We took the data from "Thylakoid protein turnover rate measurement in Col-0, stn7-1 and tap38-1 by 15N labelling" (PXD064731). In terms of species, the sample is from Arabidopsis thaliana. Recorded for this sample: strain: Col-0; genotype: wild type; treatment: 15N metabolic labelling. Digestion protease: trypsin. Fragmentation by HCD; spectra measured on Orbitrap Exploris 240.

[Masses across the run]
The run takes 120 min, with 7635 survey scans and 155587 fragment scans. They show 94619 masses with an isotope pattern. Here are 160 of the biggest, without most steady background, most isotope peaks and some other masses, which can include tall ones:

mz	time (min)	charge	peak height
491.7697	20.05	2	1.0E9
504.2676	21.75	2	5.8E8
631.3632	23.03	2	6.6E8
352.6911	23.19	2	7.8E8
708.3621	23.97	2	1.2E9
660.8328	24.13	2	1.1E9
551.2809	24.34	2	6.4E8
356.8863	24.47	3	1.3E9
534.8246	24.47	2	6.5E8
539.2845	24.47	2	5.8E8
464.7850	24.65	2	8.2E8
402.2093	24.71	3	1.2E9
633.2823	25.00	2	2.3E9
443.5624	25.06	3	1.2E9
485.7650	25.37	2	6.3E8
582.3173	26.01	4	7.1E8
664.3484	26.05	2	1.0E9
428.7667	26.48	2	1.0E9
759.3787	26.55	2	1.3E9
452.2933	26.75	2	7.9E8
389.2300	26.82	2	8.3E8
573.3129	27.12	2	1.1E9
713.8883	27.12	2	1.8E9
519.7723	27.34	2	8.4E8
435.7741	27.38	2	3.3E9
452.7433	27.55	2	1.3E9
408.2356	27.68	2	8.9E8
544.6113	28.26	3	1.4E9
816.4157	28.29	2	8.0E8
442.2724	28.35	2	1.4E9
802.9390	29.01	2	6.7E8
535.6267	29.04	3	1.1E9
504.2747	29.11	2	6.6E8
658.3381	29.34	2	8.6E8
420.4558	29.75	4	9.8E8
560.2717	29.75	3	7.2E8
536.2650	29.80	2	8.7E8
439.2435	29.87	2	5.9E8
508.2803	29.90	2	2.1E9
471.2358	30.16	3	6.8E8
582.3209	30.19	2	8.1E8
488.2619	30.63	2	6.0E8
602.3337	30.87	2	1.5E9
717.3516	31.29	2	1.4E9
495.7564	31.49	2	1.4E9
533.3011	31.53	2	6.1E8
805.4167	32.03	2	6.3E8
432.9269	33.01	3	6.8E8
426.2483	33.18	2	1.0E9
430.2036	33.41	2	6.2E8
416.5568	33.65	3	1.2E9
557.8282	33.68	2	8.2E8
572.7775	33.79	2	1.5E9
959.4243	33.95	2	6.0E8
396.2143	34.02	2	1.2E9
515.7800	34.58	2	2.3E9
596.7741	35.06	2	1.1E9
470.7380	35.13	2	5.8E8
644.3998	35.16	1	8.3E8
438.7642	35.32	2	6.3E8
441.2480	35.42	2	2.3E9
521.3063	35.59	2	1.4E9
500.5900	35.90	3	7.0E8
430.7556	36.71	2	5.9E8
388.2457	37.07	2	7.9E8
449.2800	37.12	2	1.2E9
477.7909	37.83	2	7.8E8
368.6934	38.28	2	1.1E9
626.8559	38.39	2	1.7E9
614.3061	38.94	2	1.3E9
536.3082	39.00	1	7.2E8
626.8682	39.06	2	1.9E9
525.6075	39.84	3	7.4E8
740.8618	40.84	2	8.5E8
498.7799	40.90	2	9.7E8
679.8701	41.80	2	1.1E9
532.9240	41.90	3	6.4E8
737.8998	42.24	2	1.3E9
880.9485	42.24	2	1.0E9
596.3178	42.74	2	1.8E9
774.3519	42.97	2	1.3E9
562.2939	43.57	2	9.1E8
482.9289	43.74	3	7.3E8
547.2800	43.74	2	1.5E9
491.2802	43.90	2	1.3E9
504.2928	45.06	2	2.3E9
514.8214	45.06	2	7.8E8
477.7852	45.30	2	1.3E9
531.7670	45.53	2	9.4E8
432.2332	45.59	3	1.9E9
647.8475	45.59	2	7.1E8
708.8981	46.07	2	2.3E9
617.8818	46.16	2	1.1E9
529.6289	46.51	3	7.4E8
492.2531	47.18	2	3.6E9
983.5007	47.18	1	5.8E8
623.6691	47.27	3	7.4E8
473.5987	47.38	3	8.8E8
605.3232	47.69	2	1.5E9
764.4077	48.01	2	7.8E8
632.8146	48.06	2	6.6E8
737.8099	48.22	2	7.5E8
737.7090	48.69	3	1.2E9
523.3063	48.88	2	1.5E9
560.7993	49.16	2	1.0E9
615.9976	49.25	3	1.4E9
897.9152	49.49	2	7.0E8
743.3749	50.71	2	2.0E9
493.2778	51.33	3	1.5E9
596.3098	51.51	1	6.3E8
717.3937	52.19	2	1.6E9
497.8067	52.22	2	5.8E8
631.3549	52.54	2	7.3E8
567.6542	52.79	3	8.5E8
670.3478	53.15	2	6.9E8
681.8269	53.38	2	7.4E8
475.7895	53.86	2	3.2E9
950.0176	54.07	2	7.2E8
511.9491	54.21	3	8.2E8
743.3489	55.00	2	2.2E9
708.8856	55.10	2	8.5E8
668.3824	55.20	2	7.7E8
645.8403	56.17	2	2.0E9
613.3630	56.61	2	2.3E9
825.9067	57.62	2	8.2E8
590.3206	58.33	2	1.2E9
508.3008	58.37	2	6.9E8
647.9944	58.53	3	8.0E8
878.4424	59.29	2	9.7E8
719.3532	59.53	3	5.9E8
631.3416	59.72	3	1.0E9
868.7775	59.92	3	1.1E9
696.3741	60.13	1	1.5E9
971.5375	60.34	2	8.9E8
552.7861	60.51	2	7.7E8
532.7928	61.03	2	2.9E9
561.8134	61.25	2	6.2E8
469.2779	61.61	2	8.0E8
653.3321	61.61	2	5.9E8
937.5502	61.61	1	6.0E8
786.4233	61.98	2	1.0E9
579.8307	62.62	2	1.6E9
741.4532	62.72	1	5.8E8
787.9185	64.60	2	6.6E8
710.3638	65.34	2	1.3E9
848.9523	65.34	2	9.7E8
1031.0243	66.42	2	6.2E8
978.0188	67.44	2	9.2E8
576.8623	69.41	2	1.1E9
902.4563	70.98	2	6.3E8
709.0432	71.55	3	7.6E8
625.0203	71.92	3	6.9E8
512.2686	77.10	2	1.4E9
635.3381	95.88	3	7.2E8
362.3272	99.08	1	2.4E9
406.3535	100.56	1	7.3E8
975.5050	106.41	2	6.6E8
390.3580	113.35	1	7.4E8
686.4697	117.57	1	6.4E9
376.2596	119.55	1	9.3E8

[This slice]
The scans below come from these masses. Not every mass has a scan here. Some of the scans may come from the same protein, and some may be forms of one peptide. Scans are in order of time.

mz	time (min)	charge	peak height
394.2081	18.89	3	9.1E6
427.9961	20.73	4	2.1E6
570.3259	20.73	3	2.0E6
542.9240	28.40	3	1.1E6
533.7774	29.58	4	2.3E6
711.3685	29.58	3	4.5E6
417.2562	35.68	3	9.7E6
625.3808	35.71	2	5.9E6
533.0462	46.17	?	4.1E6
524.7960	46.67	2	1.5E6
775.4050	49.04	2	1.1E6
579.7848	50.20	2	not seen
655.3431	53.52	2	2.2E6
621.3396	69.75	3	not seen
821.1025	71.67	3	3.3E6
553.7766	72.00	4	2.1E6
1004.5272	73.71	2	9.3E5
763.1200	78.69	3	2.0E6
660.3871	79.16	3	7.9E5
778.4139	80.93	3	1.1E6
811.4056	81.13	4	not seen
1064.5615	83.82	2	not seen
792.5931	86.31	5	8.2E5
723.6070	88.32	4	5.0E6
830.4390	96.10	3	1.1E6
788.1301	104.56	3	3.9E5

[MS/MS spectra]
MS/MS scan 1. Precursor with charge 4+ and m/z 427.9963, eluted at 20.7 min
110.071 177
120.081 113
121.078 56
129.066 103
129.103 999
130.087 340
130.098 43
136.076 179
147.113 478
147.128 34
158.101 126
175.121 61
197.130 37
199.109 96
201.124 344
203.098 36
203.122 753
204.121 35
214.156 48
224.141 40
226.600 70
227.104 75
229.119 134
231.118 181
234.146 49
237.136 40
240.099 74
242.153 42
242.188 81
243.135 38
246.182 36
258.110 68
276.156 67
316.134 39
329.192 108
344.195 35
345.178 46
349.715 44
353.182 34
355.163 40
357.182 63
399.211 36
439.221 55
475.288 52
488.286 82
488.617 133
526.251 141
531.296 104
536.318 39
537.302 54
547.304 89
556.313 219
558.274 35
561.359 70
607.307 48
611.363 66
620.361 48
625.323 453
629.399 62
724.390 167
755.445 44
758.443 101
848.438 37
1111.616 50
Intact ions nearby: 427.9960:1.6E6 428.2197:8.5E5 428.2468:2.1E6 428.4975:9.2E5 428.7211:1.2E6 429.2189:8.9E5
Assignment: VEQLKPGTTGHTLTVK
Est. probability: 99%
Close rivals: nothing close
Source protein: Uncharacterized protein At4g28440 (At4g28440, O49453)
Ion assignments: {"129.103": "y1-18", "147.113": "y1", "201.124": "a2", "130.087": "y1-17", "556.313": "y11^2+", "110.071": "imm H", "229.119": "b2", "547.304": "y11-18^2+", "561.359": "y5", "357.182": "b3", "537.302": "y15^3+", "1111.616": "y11", "620.361": "y12^2+", "755.445": "y7", "349.715": "y6^2+", "246.182": "y2"}

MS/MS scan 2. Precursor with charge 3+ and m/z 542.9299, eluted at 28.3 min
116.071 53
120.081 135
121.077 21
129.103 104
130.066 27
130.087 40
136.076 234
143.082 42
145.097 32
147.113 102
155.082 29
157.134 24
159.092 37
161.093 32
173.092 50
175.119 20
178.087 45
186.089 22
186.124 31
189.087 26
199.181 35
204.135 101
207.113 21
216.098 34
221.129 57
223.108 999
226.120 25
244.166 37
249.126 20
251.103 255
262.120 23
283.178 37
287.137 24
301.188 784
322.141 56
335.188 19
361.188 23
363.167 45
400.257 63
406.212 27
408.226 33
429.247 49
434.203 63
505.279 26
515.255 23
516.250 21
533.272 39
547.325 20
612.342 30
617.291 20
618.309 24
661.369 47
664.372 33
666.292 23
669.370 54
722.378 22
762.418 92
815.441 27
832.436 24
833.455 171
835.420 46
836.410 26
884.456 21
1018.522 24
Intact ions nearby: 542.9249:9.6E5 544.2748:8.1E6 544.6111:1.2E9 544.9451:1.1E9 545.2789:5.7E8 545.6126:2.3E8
Assignment: not identified

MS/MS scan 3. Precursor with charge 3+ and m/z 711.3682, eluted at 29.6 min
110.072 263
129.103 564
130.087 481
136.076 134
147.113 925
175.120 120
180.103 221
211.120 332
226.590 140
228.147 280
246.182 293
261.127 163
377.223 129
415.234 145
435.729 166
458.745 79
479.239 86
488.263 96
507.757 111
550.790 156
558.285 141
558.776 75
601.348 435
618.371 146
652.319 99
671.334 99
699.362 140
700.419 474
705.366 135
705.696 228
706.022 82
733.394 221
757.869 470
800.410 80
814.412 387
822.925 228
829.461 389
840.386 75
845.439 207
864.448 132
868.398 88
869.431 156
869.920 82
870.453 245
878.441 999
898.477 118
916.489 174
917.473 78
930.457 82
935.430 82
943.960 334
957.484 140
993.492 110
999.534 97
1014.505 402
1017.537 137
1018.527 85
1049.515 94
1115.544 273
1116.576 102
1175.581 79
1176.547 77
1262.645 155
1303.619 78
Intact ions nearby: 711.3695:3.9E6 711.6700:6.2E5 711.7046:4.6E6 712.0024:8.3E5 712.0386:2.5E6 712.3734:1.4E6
Assignment: ARPYLVESTTGSHDLQMVK
Est. probability: 99%
Close rivals: nothing close
Source protein: Prohibitin-2, mitochondrial (PHB2, Q9ZNT7)
Ion assignments: {"878.441": "b16^2+", "147.113": "y1", "129.103": "y1-18", "130.087": "y1-17", "700.419": "b6", "757.869": "b14^2+", "601.348": "b5", "1014.505": "y9", "829.461": "b7", "814.412": "b15^2+", "943.960": "b17^2+", "211.120": "b2-17", "246.182": "y2", "228.147": "b2", "1115.544": "y10", "110.072": "imm H", "870.453": "y7", "705.696": "precursor-17^3+", "822.925": "y15^2+", "733.394": "y6", "916.489": "b8", "435.729": "y7^2+", "869.431": "b16-18^2+", "550.790": "b10-18^2+", "1262.645": "b12", "618.371": "y5", "415.234": "b7^2+", "558.285": "y10^2+", "957.484": "y8", "1017.537": "b9", "705.366": "precursor-18^3+", "136.076": "imm Y", "377.223": "y3", "898.477": "b8-18", "507.757": "y9^2+", "993.492": "b18^2+", "652.319": "y12^2+", "999.534": "b9-18", "488.263": "b4", "479.239": "y8^2+", "869.920": "b16-17^2+", "458.745": "b8^2+", "1303.619": "y12"}

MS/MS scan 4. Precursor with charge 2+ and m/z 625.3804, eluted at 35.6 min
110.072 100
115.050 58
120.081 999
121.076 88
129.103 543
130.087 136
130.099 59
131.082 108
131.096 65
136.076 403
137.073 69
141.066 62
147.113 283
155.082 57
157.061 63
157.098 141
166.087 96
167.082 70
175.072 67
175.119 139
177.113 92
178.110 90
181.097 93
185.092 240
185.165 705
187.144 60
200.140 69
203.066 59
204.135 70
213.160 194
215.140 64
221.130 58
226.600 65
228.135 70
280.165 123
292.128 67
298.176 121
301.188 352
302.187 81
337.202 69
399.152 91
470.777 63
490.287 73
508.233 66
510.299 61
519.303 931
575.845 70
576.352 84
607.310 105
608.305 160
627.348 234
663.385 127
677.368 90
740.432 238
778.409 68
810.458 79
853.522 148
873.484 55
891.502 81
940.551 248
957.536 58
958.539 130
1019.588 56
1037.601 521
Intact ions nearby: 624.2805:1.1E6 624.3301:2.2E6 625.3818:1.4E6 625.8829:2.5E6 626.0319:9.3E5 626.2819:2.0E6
Assignment: VLPSIIHETLK
Est. probability: 99%
Close rivals: nothing close
Source protein: Prohibitin-2, mitochondrial (PHB2, Q9ZNT7) (or a close relative)
Ion assignments: {"519.303": "y9^2+", "185.165": "a2", "129.103": "y1-18", "1037.601": "y9", "147.113": "y1", "940.551": "y8", "740.432": "y6", "627.348": "y5", "213.160": "b2", "853.522": "y7", "130.087": "y1-17", "280.165": "internal-LPS-18", "298.176": "internal-LPS", "110.072": "imm H", "576.352": "y10^2+ isotope", "490.287": "y4", "575.845": "y10^2+", "470.777": "y8^2+", "510.299": "y9-18^2+", "1019.588": "y9-18"}

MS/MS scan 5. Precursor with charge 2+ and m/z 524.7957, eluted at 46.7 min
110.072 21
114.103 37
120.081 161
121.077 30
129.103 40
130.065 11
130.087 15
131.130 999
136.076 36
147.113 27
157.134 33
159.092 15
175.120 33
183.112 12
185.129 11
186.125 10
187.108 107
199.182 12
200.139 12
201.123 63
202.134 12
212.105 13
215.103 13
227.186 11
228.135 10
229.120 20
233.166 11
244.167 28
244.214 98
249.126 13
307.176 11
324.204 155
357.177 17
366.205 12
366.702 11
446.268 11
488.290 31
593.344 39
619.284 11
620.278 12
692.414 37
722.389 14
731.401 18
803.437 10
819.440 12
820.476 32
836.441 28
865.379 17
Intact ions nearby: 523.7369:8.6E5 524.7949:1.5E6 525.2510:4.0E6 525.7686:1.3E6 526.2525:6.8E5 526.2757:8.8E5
Assignment: DLQVFTVAR
Est. probability: 99%
Close rivals: nothing close
Source protein: Calcium-dependent lipid-binding protein (CLB, Q9LEX1)
Ion assignments: {"120.081": "imm F", "201.123": "a2", "593.344": "y5", "692.414": "y6", "175.120": "y1", "820.476": "y7", "229.120": "b2", "357.177": "b3", "446.268": "y4", "803.437": "b7"}

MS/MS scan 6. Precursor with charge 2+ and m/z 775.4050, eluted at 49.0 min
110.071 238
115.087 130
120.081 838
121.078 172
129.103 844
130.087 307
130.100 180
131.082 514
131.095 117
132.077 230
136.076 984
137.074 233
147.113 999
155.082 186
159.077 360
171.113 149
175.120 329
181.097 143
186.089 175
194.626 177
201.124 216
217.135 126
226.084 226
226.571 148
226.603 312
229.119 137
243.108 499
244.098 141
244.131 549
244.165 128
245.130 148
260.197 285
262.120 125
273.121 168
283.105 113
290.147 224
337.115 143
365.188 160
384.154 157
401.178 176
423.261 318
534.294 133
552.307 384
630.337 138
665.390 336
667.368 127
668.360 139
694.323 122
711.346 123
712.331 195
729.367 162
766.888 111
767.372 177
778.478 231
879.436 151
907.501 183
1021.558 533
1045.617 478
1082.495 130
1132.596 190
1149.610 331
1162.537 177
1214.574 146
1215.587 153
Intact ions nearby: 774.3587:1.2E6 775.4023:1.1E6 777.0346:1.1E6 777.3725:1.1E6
Assignment: SANQQNEILEYLK
Est. probability: 99%
Close rivals: nothing close
Source protein: At1g63610 (F24D7.19, Q9CAC8)
Ion assignments: {"147.113": "y1", "136.076": "imm Y", "129.103": "y1-18", "1021.558": "y8", "131.082": "a2", "243.108": "internal-NQ", "552.307": "y4", "159.077": "b2", "665.390": "y5", "1149.610": "y9", "423.261": "y3", "130.087": "y1-17", "260.197": "y2", "778.478": "y6", "1132.596": "y9-17", "907.501": "y7", "401.178": "b4", "186.089": "internal-AN", "273.121": "b3", "384.154": "b4-17", "630.337": "y10-18^2+", "534.294": "y4-18", "766.888": "precursor-17^2+"}

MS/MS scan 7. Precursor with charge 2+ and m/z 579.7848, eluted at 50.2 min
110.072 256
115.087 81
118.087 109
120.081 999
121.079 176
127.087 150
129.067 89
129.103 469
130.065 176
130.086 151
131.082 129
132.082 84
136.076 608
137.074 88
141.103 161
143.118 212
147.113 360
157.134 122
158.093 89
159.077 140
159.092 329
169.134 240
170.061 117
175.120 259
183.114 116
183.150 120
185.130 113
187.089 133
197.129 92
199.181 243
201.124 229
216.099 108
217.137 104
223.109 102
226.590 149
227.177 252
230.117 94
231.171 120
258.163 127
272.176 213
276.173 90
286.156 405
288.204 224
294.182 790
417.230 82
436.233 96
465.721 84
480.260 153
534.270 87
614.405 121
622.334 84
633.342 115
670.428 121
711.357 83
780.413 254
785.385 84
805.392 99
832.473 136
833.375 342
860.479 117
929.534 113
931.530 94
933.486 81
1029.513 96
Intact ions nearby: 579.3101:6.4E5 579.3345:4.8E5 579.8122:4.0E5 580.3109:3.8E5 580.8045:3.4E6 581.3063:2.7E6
Assignment: GASYFVMDLR
Est. probability: 99%
Close rivals: nothing close
Source protein: Carboxyl-terminal-processing peptidase 1, chloroplastic (CTPA1, F4KHG6)
Ion assignments: {"120.081": "imm F", "136.076": "imm Y", "175.120": "y1", "780.413": "y6", "288.204": "y2", "633.342": "y5", "216.099": "b3", "129.067": "b2", "158.093": "y1-17", "534.270": "y4"}

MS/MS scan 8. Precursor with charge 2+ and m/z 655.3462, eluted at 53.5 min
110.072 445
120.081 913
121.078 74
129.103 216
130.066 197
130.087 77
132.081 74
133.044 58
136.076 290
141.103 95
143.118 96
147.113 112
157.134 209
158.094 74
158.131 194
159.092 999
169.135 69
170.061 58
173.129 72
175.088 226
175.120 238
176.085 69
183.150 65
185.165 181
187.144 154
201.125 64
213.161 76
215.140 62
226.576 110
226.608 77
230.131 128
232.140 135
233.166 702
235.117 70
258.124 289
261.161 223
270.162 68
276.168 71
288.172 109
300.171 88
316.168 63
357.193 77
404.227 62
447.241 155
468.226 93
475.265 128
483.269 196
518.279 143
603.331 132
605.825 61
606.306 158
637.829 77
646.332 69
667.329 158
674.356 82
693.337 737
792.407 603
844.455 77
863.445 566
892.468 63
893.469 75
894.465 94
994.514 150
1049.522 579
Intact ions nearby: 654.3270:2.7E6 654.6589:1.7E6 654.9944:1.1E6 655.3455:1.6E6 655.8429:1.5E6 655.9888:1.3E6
Assignment: FIWAVSMAQTR
Est. probability: 99%
Close rivals: nothing close
Source protein: Protein PLASTID TRANSCRIPTIONALLY ACTIVE 14 (PTAC14, Q84JF5)
Ion assignments: {"159.092": "imm W", "120.081": "imm F", "693.337": "y6", "233.166": "a2", "792.407": "y7", "1049.522": "y9", "863.445": "y8", "258.124": "internal-WA", "175.120": "y1", "261.161": "b2", "606.306": "y5", "447.241": "b3", "518.279": "b4", "475.265": "y4", "230.131": "internal-WA-28", "300.171": "internal-IW", "357.193": "internal-WAV", "158.094": "y1-17", "276.168": "y2", "646.332": "precursor-18^2+", "404.227": "y3"}

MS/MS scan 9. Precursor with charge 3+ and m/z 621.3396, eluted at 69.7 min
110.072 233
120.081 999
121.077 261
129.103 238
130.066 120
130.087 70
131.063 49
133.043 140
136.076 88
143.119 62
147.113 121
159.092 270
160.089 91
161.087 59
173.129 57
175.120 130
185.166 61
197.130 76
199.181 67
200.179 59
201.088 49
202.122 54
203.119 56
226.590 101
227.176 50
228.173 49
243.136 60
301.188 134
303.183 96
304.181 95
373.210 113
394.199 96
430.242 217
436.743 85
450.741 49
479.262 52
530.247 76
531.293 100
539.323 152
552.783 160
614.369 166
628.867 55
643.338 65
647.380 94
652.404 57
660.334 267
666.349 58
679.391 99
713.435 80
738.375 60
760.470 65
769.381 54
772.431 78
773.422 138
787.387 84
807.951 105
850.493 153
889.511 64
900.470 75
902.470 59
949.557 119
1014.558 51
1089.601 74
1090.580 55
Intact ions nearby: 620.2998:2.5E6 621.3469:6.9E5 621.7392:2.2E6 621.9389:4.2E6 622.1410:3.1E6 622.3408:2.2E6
Assignment: KYIELLEAEIEELNR
Est. probability: 99%
Close rivals: nothing close
Source protein: At1g63610 (F24D7.19, Q9CAC8)
Ion assignments: {"660.334": "y5", "773.422": "y6", "175.120": "y1", "531.293": "y4", "647.380": "b5", "136.076": "imm Y", "436.743": "b7-17^2+", "1089.601": "b9", "760.470": "b6", "889.511": "b7", "902.470": "y7", "666.349": "b11^2+"}

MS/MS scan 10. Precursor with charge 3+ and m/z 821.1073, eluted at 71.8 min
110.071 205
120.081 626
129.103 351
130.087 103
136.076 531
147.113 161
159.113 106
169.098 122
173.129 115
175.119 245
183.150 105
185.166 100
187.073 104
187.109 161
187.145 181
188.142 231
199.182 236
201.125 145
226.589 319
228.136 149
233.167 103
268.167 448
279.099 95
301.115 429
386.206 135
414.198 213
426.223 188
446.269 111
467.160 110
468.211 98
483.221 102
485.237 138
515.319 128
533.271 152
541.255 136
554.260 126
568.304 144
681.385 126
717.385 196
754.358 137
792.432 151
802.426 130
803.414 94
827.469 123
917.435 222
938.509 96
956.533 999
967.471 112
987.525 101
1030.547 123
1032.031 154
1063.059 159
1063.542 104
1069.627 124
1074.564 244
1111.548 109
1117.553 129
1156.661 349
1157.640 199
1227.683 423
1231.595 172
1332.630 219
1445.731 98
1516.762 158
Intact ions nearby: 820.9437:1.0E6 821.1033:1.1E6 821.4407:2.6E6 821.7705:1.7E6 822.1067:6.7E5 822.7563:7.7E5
Assignment: VSVIGGLGVYALTNSLYNVDGGHR
Est. probability: 99%
Close rivals: nothing close
Source protein: Prohibitin-2, mitochondrial (PHB2, Q9ZNT7)
Ion assignments: {"136.076": "imm Y", "268.167": "b3-18", "175.119": "y1", "917.435": "y8", "1332.630": "y12", "110.071": "imm H", "426.223": "y4", "1231.595": "y11", "187.109": "b2", "1516.762": "y14", "1032.031": "y20^2+", "228.136": "internal-IGG", "754.358": "y7", "541.255": "y5", "1117.553": "y10", "169.098": "b2-18", "159.113": "a2", "1445.731": "y13"}

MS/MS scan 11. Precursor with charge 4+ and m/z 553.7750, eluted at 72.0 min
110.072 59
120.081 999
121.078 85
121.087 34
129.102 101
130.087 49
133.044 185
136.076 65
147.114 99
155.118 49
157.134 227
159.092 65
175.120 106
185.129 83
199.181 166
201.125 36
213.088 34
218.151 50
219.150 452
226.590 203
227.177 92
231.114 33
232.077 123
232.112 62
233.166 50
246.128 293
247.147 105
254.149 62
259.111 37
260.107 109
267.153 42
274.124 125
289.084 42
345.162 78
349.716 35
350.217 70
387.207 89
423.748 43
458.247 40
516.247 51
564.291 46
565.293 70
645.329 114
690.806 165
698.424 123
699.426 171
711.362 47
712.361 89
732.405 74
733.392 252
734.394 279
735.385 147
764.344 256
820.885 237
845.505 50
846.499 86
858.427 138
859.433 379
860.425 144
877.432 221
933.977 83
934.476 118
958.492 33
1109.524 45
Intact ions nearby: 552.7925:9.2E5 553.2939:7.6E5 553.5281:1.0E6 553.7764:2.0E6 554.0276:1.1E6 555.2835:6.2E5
Assignment: LAC(+57.02)LLLFSFDRDDHFWR selected as M+1
Est. probability: 99%
Close rivals: nothing close
Source protein: Protein PLASTID TRANSCRIPTIONALLY ACTIVE 14 (PTAC14, Q84JF5)
Ion assignments: {"120.081": "imm F", "246.128": "y3-17^2+", "764.344": "y11^2+", "820.885": "y12^2+", "157.134": "a2", "877.432": "y13^2+", "133.044": "imm C(cam)", "690.806": "y10^2+", "934.476": "y14^2+ isotope", "645.329": "y4", "175.120": "y1", "387.207": "internal-C(+57.02)LL", "185.129": "b2", "933.977": "y14^2+", "345.162": "b3", "159.092": "imm W", "110.072": "imm H", "516.247": "y7^2+", "458.247": "b4"}

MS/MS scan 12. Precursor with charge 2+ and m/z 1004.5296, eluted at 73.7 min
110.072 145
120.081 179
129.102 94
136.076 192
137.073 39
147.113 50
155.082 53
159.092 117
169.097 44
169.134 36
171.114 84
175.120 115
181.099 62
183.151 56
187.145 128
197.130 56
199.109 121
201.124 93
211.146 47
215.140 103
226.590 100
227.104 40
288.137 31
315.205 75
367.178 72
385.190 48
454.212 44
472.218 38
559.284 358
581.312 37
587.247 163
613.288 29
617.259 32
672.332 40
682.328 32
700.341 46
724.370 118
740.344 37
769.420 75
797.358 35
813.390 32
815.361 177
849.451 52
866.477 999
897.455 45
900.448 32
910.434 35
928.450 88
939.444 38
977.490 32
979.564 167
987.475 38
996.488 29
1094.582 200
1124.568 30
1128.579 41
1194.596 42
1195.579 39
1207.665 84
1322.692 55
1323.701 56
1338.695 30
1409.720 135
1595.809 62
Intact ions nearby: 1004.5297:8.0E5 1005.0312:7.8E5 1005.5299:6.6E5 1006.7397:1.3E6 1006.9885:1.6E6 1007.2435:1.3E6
Assignment: TLPTWSDIDLPPIPSAER
Est. probability: 99%
Close rivals: nothing close
Source protein: Protein PLASTID TRANSCRIPTIONALLY ACTIVE 14 (PTAC14, Q84JF5)
Ion assignments: {"866.477": "y8", "559.284": "y5", "1094.582": "y10", "979.564": "y9", "587.247": "internal-PTWSD", "1409.720": "y13", "187.145": "a2", "199.109": "internal-PT", "159.092": "imm W", "175.120": "y1", "215.140": "b2", "1207.665": "y11", "171.114": "internal-PT-28", "769.420": "y7", "367.178": "internal-PTW-18", "181.099": "internal-PT-18", "1595.809": "y14", "183.151": "internal-LP-28", "1323.701": "y12 isotope", "197.130": "b2-18", "1322.692": "y12", "849.451": "y8-17", "385.190": "internal-PTW", "211.146": "internal-LP", "897.455": "y16^2+", "472.218": "internal-PTWS", "581.312": "b5-18", "288.137": "internal-TW", "1124.568": "b10-18"}

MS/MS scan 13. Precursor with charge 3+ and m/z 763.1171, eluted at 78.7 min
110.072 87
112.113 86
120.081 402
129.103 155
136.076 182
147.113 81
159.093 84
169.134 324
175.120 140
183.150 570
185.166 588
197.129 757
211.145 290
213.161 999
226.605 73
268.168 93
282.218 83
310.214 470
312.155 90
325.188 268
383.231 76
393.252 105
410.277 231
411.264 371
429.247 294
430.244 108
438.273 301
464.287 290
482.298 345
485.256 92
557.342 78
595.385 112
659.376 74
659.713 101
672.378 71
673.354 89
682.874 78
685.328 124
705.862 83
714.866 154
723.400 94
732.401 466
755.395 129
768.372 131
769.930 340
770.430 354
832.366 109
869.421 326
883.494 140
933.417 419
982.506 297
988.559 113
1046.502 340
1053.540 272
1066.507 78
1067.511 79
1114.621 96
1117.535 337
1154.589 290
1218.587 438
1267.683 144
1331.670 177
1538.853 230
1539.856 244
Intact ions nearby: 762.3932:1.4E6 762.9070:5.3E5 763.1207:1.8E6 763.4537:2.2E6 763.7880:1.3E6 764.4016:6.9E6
Assignment: IVVPIGGIPVDLSDLELKPQGK
Est. probability: 90%
Close rivals: nothing close
Source protein: Calcium-dependent lipid-binding protein (CLB, Q9LEX1)
Ion assignments: {"213.161": "b2", "185.166": "a2", "310.214": "internal-VPI", "770.430": "y14^2+ isotope", "769.930": "y14^2+", "438.273": "internal-PIGGI", "429.247": "y4", "325.188": "internal-PIGG", "1539.856": "y14 isotope", "1538.853": "y14", "129.103": "y1-18", "883.494": "y17^2+", "988.559": "y19^2+", "659.713": "y19^3+ isotope", "1114.621": "y10", "268.168": "internal-PIG", "312.155": "internal-PVD", "147.113": "y1", "557.342": "y5", "659.376": "y19^3+"}

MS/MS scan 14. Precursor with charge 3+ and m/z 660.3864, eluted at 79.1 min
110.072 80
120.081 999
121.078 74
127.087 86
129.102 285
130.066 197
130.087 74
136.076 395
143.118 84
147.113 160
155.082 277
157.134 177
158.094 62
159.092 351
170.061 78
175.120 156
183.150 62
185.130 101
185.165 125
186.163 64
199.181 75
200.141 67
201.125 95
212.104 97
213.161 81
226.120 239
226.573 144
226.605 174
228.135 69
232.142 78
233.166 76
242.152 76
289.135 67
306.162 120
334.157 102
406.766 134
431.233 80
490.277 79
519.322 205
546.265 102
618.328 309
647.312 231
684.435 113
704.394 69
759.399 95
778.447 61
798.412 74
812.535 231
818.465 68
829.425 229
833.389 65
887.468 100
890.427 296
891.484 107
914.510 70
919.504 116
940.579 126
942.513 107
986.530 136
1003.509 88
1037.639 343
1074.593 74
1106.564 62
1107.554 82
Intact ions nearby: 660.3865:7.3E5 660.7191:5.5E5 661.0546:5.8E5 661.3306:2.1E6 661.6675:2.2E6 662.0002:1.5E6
Assignment: (+42.01)-SFNKVPNIPGAPALSALLK
Est. probability: 90%
Close rivals: nothing close
Source protein: Prohibitin-2, mitochondrial (PHB2, Q9ZNT7)
Ion assignments: {"120.081": "imm F", "1037.639": "y11", "618.328": "b5", "129.102": "y1-18", "226.120": "internal-PGA", "812.535": "y8", "829.425": "b7", "519.322": "y11^2+", "147.113": "y1", "406.766": "y8^2+", "940.579": "y10", "942.513": "b8", "759.399": "b15-18^2+", "130.087": "y1-17", "914.510": "a8"}
Probably mixed in: LAGIGGFSEFLGWTDQQR (3+), giving y1 175.120, b2 185.130, b3 242.152, y4 546.265, y5 647.312, y6 833.389

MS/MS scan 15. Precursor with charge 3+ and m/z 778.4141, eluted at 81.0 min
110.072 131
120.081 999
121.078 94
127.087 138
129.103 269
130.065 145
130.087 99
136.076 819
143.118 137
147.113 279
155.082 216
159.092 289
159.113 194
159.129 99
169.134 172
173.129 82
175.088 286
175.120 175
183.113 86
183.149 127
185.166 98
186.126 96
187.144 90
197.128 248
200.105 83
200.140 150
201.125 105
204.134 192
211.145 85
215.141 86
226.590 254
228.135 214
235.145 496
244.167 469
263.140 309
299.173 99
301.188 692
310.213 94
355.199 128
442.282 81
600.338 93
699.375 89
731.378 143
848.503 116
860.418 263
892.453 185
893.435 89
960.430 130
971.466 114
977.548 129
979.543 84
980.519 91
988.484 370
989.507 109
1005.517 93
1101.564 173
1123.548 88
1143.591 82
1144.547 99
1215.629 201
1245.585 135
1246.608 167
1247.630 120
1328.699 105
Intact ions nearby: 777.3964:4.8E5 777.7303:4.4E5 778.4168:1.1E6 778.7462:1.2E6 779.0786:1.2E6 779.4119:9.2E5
Assignment: VYLSSNDLLLNLQEMNLEPK
Est. probability: 99%
Close rivals: nothing close
Source protein: Prohibitin-2, mitochondrial (PHB2, Q9ZNT7)
Ion assignments: {"136.076": "imm Y", "235.145": "a2", "244.167": "y2", "988.484": "y8", "263.140": "b2", "147.113": "y1", "129.103": "y1-18", "860.418": "y7", "1215.629": "b11-17", "892.453": "b8", "1101.564": "y9", "731.378": "y6", "355.199": "y3-18", "1328.699": "y11", "130.087": "y1-17", "1005.517": "b9", "600.338": "y5"}

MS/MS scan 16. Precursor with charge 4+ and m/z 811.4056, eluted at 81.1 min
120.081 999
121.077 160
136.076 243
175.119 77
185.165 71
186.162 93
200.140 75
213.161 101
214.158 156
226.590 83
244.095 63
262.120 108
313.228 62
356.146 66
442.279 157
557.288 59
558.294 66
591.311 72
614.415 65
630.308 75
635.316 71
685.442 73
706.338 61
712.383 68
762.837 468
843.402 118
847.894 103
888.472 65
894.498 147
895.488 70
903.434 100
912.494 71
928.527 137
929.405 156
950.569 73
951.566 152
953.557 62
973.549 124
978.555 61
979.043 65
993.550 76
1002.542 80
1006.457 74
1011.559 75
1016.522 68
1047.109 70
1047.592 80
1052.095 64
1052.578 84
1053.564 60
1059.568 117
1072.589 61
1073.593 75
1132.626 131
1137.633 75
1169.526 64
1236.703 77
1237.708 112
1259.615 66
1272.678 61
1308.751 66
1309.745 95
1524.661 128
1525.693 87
Assignment: IHLNSFLSVFNIYGLPEEYYHDSELSR
Est. probability: 99%
Close rivals: nothing close
Source protein: Protein PLASTID TRANSCRIPTIONALLY ACTIVE 14 (PTAC14, Q84JF5)
Ion assignments: {"120.081": "imm F", "762.837": "y12^2+", "136.076": "imm Y", "894.498": "b8-18", "1524.661": "y12", "843.402": "y7", "262.120": "internal-FN", "847.894": "y14^2+", "175.119": "y1", "993.550": "b9-18", "1011.559": "b9", "1006.457": "y8", "591.311": "y5", "912.494": "b8", "712.383": "b6", "356.146": "internal-PEE", "1169.526": "y9", "706.338": "y6", "1272.678": "b11"}

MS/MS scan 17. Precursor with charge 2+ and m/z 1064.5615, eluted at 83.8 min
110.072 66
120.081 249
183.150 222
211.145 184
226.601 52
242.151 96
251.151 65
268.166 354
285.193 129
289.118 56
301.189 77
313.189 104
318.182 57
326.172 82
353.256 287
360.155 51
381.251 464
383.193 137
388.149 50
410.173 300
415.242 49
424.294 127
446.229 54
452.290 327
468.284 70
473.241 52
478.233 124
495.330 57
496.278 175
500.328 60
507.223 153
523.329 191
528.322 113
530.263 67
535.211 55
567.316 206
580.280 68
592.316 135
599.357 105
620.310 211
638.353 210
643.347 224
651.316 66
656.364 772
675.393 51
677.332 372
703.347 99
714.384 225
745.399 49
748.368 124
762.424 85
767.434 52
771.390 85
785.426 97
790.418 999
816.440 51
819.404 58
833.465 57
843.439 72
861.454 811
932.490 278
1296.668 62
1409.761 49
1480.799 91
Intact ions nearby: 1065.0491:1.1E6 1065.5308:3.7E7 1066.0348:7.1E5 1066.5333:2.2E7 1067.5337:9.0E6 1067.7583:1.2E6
Assignment: ASNFDIALDDVSITTLTFGK
Est. probability: 90%
Close rivals: nothing close
Source protein: Prohibitin-2, mitochondrial (PHB2, Q9ZNT7)
Ion assignments: {"120.081": "imm F", "1480.799": "y14", "1296.668": "y12", "767.434": "y7", "1409.761": "y13"}

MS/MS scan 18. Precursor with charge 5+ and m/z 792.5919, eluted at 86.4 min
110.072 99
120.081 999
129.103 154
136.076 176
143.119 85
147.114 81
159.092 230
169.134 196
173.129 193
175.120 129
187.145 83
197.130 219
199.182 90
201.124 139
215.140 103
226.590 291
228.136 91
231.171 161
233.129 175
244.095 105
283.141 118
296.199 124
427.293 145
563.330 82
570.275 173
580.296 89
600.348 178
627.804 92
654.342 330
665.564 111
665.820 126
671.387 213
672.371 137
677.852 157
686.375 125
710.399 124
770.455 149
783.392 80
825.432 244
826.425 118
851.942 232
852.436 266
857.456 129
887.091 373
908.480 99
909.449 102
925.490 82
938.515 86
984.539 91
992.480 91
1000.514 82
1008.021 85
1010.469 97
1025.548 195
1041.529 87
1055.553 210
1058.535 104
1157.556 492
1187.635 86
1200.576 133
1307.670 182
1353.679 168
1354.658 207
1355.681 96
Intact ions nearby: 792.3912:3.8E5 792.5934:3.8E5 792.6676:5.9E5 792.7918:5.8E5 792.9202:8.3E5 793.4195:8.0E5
Assignment: VGALVQELNMMIPYADMLNHSFEPNC(+57.02)FLHWRPK selected as M+1
Est. probability: 25%
Close rivals: nothing close
Source protein: Protein PLASTID TRANSCRIPTIONALLY ACTIVE 14 (PTAC14, Q84JF5), if the peptide is right
Ion assignments: {"120.081": "imm F", "887.091": "y21^3+", "159.092": "imm W", "1055.553": "b10", "136.076": "imm Y", "677.852": "y10^2+", "129.103": "a2", "110.072": "imm H", "228.136": "b3", "1041.529": "y16^2+", "147.114": "y1"}

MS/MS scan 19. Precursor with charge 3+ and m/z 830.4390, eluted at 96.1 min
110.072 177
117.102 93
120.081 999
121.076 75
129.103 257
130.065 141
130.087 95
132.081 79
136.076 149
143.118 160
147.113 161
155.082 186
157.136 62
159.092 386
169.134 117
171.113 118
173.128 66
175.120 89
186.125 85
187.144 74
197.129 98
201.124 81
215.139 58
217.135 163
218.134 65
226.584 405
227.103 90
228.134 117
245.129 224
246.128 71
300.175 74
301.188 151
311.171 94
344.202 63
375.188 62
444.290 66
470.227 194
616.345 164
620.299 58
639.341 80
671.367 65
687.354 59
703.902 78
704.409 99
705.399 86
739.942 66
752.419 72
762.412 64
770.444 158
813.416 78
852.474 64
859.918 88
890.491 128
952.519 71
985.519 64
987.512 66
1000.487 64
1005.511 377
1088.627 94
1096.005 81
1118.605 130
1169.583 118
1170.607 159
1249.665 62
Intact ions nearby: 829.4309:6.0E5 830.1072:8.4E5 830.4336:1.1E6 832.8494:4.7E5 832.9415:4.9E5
Assignment: AVGGSLTAIPGLSDMIDDTVDTIVK selected as M+1
Est. probability: 90%
Close rivals: nothing close
Source protein: Calcium-dependent lipid-binding protein (CLB, Q9LEX1)
Ion assignments: {"1005.511": "y9", "129.103": "y1-18", "470.227": "internal-PGLSD", "147.113": "y1", "143.118": "a2", "770.444": "b9", "1118.605": "y10", "890.491": "y8", "171.113": "b2", "228.134": "b3", "130.087": "y1-17", "859.918": "y16^2+", "639.341": "b8-18", "752.419": "b9-18", "987.512": "y9-18"}

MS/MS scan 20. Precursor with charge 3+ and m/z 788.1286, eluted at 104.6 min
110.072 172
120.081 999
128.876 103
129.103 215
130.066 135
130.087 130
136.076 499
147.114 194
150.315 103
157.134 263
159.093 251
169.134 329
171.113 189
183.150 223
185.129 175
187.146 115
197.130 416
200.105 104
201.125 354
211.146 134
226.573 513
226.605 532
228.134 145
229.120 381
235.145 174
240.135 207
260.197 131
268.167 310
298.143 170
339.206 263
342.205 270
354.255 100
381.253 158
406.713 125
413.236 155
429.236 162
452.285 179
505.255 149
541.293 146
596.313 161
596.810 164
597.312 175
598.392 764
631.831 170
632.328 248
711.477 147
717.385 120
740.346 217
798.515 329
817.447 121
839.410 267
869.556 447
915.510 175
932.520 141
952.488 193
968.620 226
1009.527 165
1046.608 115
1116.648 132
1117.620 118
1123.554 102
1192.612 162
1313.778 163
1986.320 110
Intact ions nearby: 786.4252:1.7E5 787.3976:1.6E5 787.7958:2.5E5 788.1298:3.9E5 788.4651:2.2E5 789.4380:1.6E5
Assignment: WGGDPNIVLGVTALVASIPIQLK selected as M+1
Est. probability: 99%
Close rivals: nothing close
Source protein: Calcium-dependent lipid-binding protein (CLB, Q9LEX1)
Ion assignments: {"598.392": "y5", "869.556": "y8", "798.515": "y7", "839.410": "b8", "339.206": "internal-PIQ", "159.093": "imm W", "968.620": "y9", "740.346": "b7", "129.103": "y1-18", "147.114": "y1", "952.488": "b9", "1009.527": "b10", "1192.612": "b12-17", "711.477": "y6", "260.197": "y2", "130.087": "y1-17"}

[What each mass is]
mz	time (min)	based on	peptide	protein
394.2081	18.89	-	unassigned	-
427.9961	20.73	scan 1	VEQLKPGTTGHTLTVK	At4g28440
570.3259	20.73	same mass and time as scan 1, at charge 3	VEQLKPGTTGHTLTVK	At4g28440
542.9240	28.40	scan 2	unassigned	-
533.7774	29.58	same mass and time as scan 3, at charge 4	ARPYLVESTTGSHDLQMVK	PHB2
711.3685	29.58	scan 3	ARPYLVESTTGSHDLQMVK	PHB2
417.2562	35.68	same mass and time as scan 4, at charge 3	VLPSIIHETLK	PHB2 (or a close relative)
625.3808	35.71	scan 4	VLPSIIHETLK	PHB2 (or a close relative)
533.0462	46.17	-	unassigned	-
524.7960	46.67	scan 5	DLQVFTVAR	CLB
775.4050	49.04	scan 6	SANQQNEILEYLK	F24D7.19
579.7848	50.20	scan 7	GASYFVMDLR	CTPA1
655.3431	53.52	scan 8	FIWAVSMAQTR	PTAC14
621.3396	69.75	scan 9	KYIELLEAEIEELNR	F24D7.19
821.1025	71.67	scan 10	VSVIGGLGVYALTNSLYNVDGGHR	PHB2
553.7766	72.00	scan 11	LAC(+57.02)LLLFSFDRDDHFWR selected as M+1	PTAC14
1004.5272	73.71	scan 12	TLPTWSDIDLPPIPSAER	PTAC14
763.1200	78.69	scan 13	IVVPIGGIPVDLSDLELKPQGK	CLB
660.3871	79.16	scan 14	(+42.01)-SFNKVPNIPGAPALSALLK	PHB2
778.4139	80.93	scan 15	VYLSSNDLLLNLQEMNLEPK	PHB2
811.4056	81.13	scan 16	IHLNSFLSVFNIYGLPEEYYHDSELSR	PTAC14
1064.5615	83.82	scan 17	ASNFDIALDDVSITTLTFGK	PHB2
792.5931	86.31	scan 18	VGALVQELNMMIPYADMLNHSFEPNC(+57.02)FLHWRPK selected as M+1 (only a guess)	PTAC14, if the peptide is right
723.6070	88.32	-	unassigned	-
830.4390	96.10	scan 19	AVGGSLTAIPGLSDMIDDTVDTIVK selected as M+1	CLB
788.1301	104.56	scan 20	WGGDPNIVLGVTALVASIPIQLK selected as M+1	CLB

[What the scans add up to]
- Scans 3, 4, 10, 14, 15 and 17: 6 peptides of Prohibitin-2, mitochondrial (PHB2, Q9ZNT7). These scans cover residues 2-44, 80-98, 127-137, 167-186 and 266-285 of its 286 residues. 1 of the peptides could also come from a close relative.
- Scans 5, 13, 19 and 20: 4 peptides of Calcium-dependent lipid-binding protein (CLB, Q9LEX1). These scans cover residues 146-177, 210-234 and 243-264 of its 510 residues.
- Scans 6 and 9: 2 peptides of At1g63610 (F24D7.19, Q9CAC8). These scans cover residues 216-230 and 236-248 of its 340 residues.
- Scans 8, 11, 12 and 16: 4 peptides of Protein PLASTID TRANSCRIPTIONALLY ACTIVE 14 (PTAC14, Q84JF5). These scans cover residues 166-182, 250-260, 357-383 and 398-415 of its 483 residues. Scan 18 may belong here too.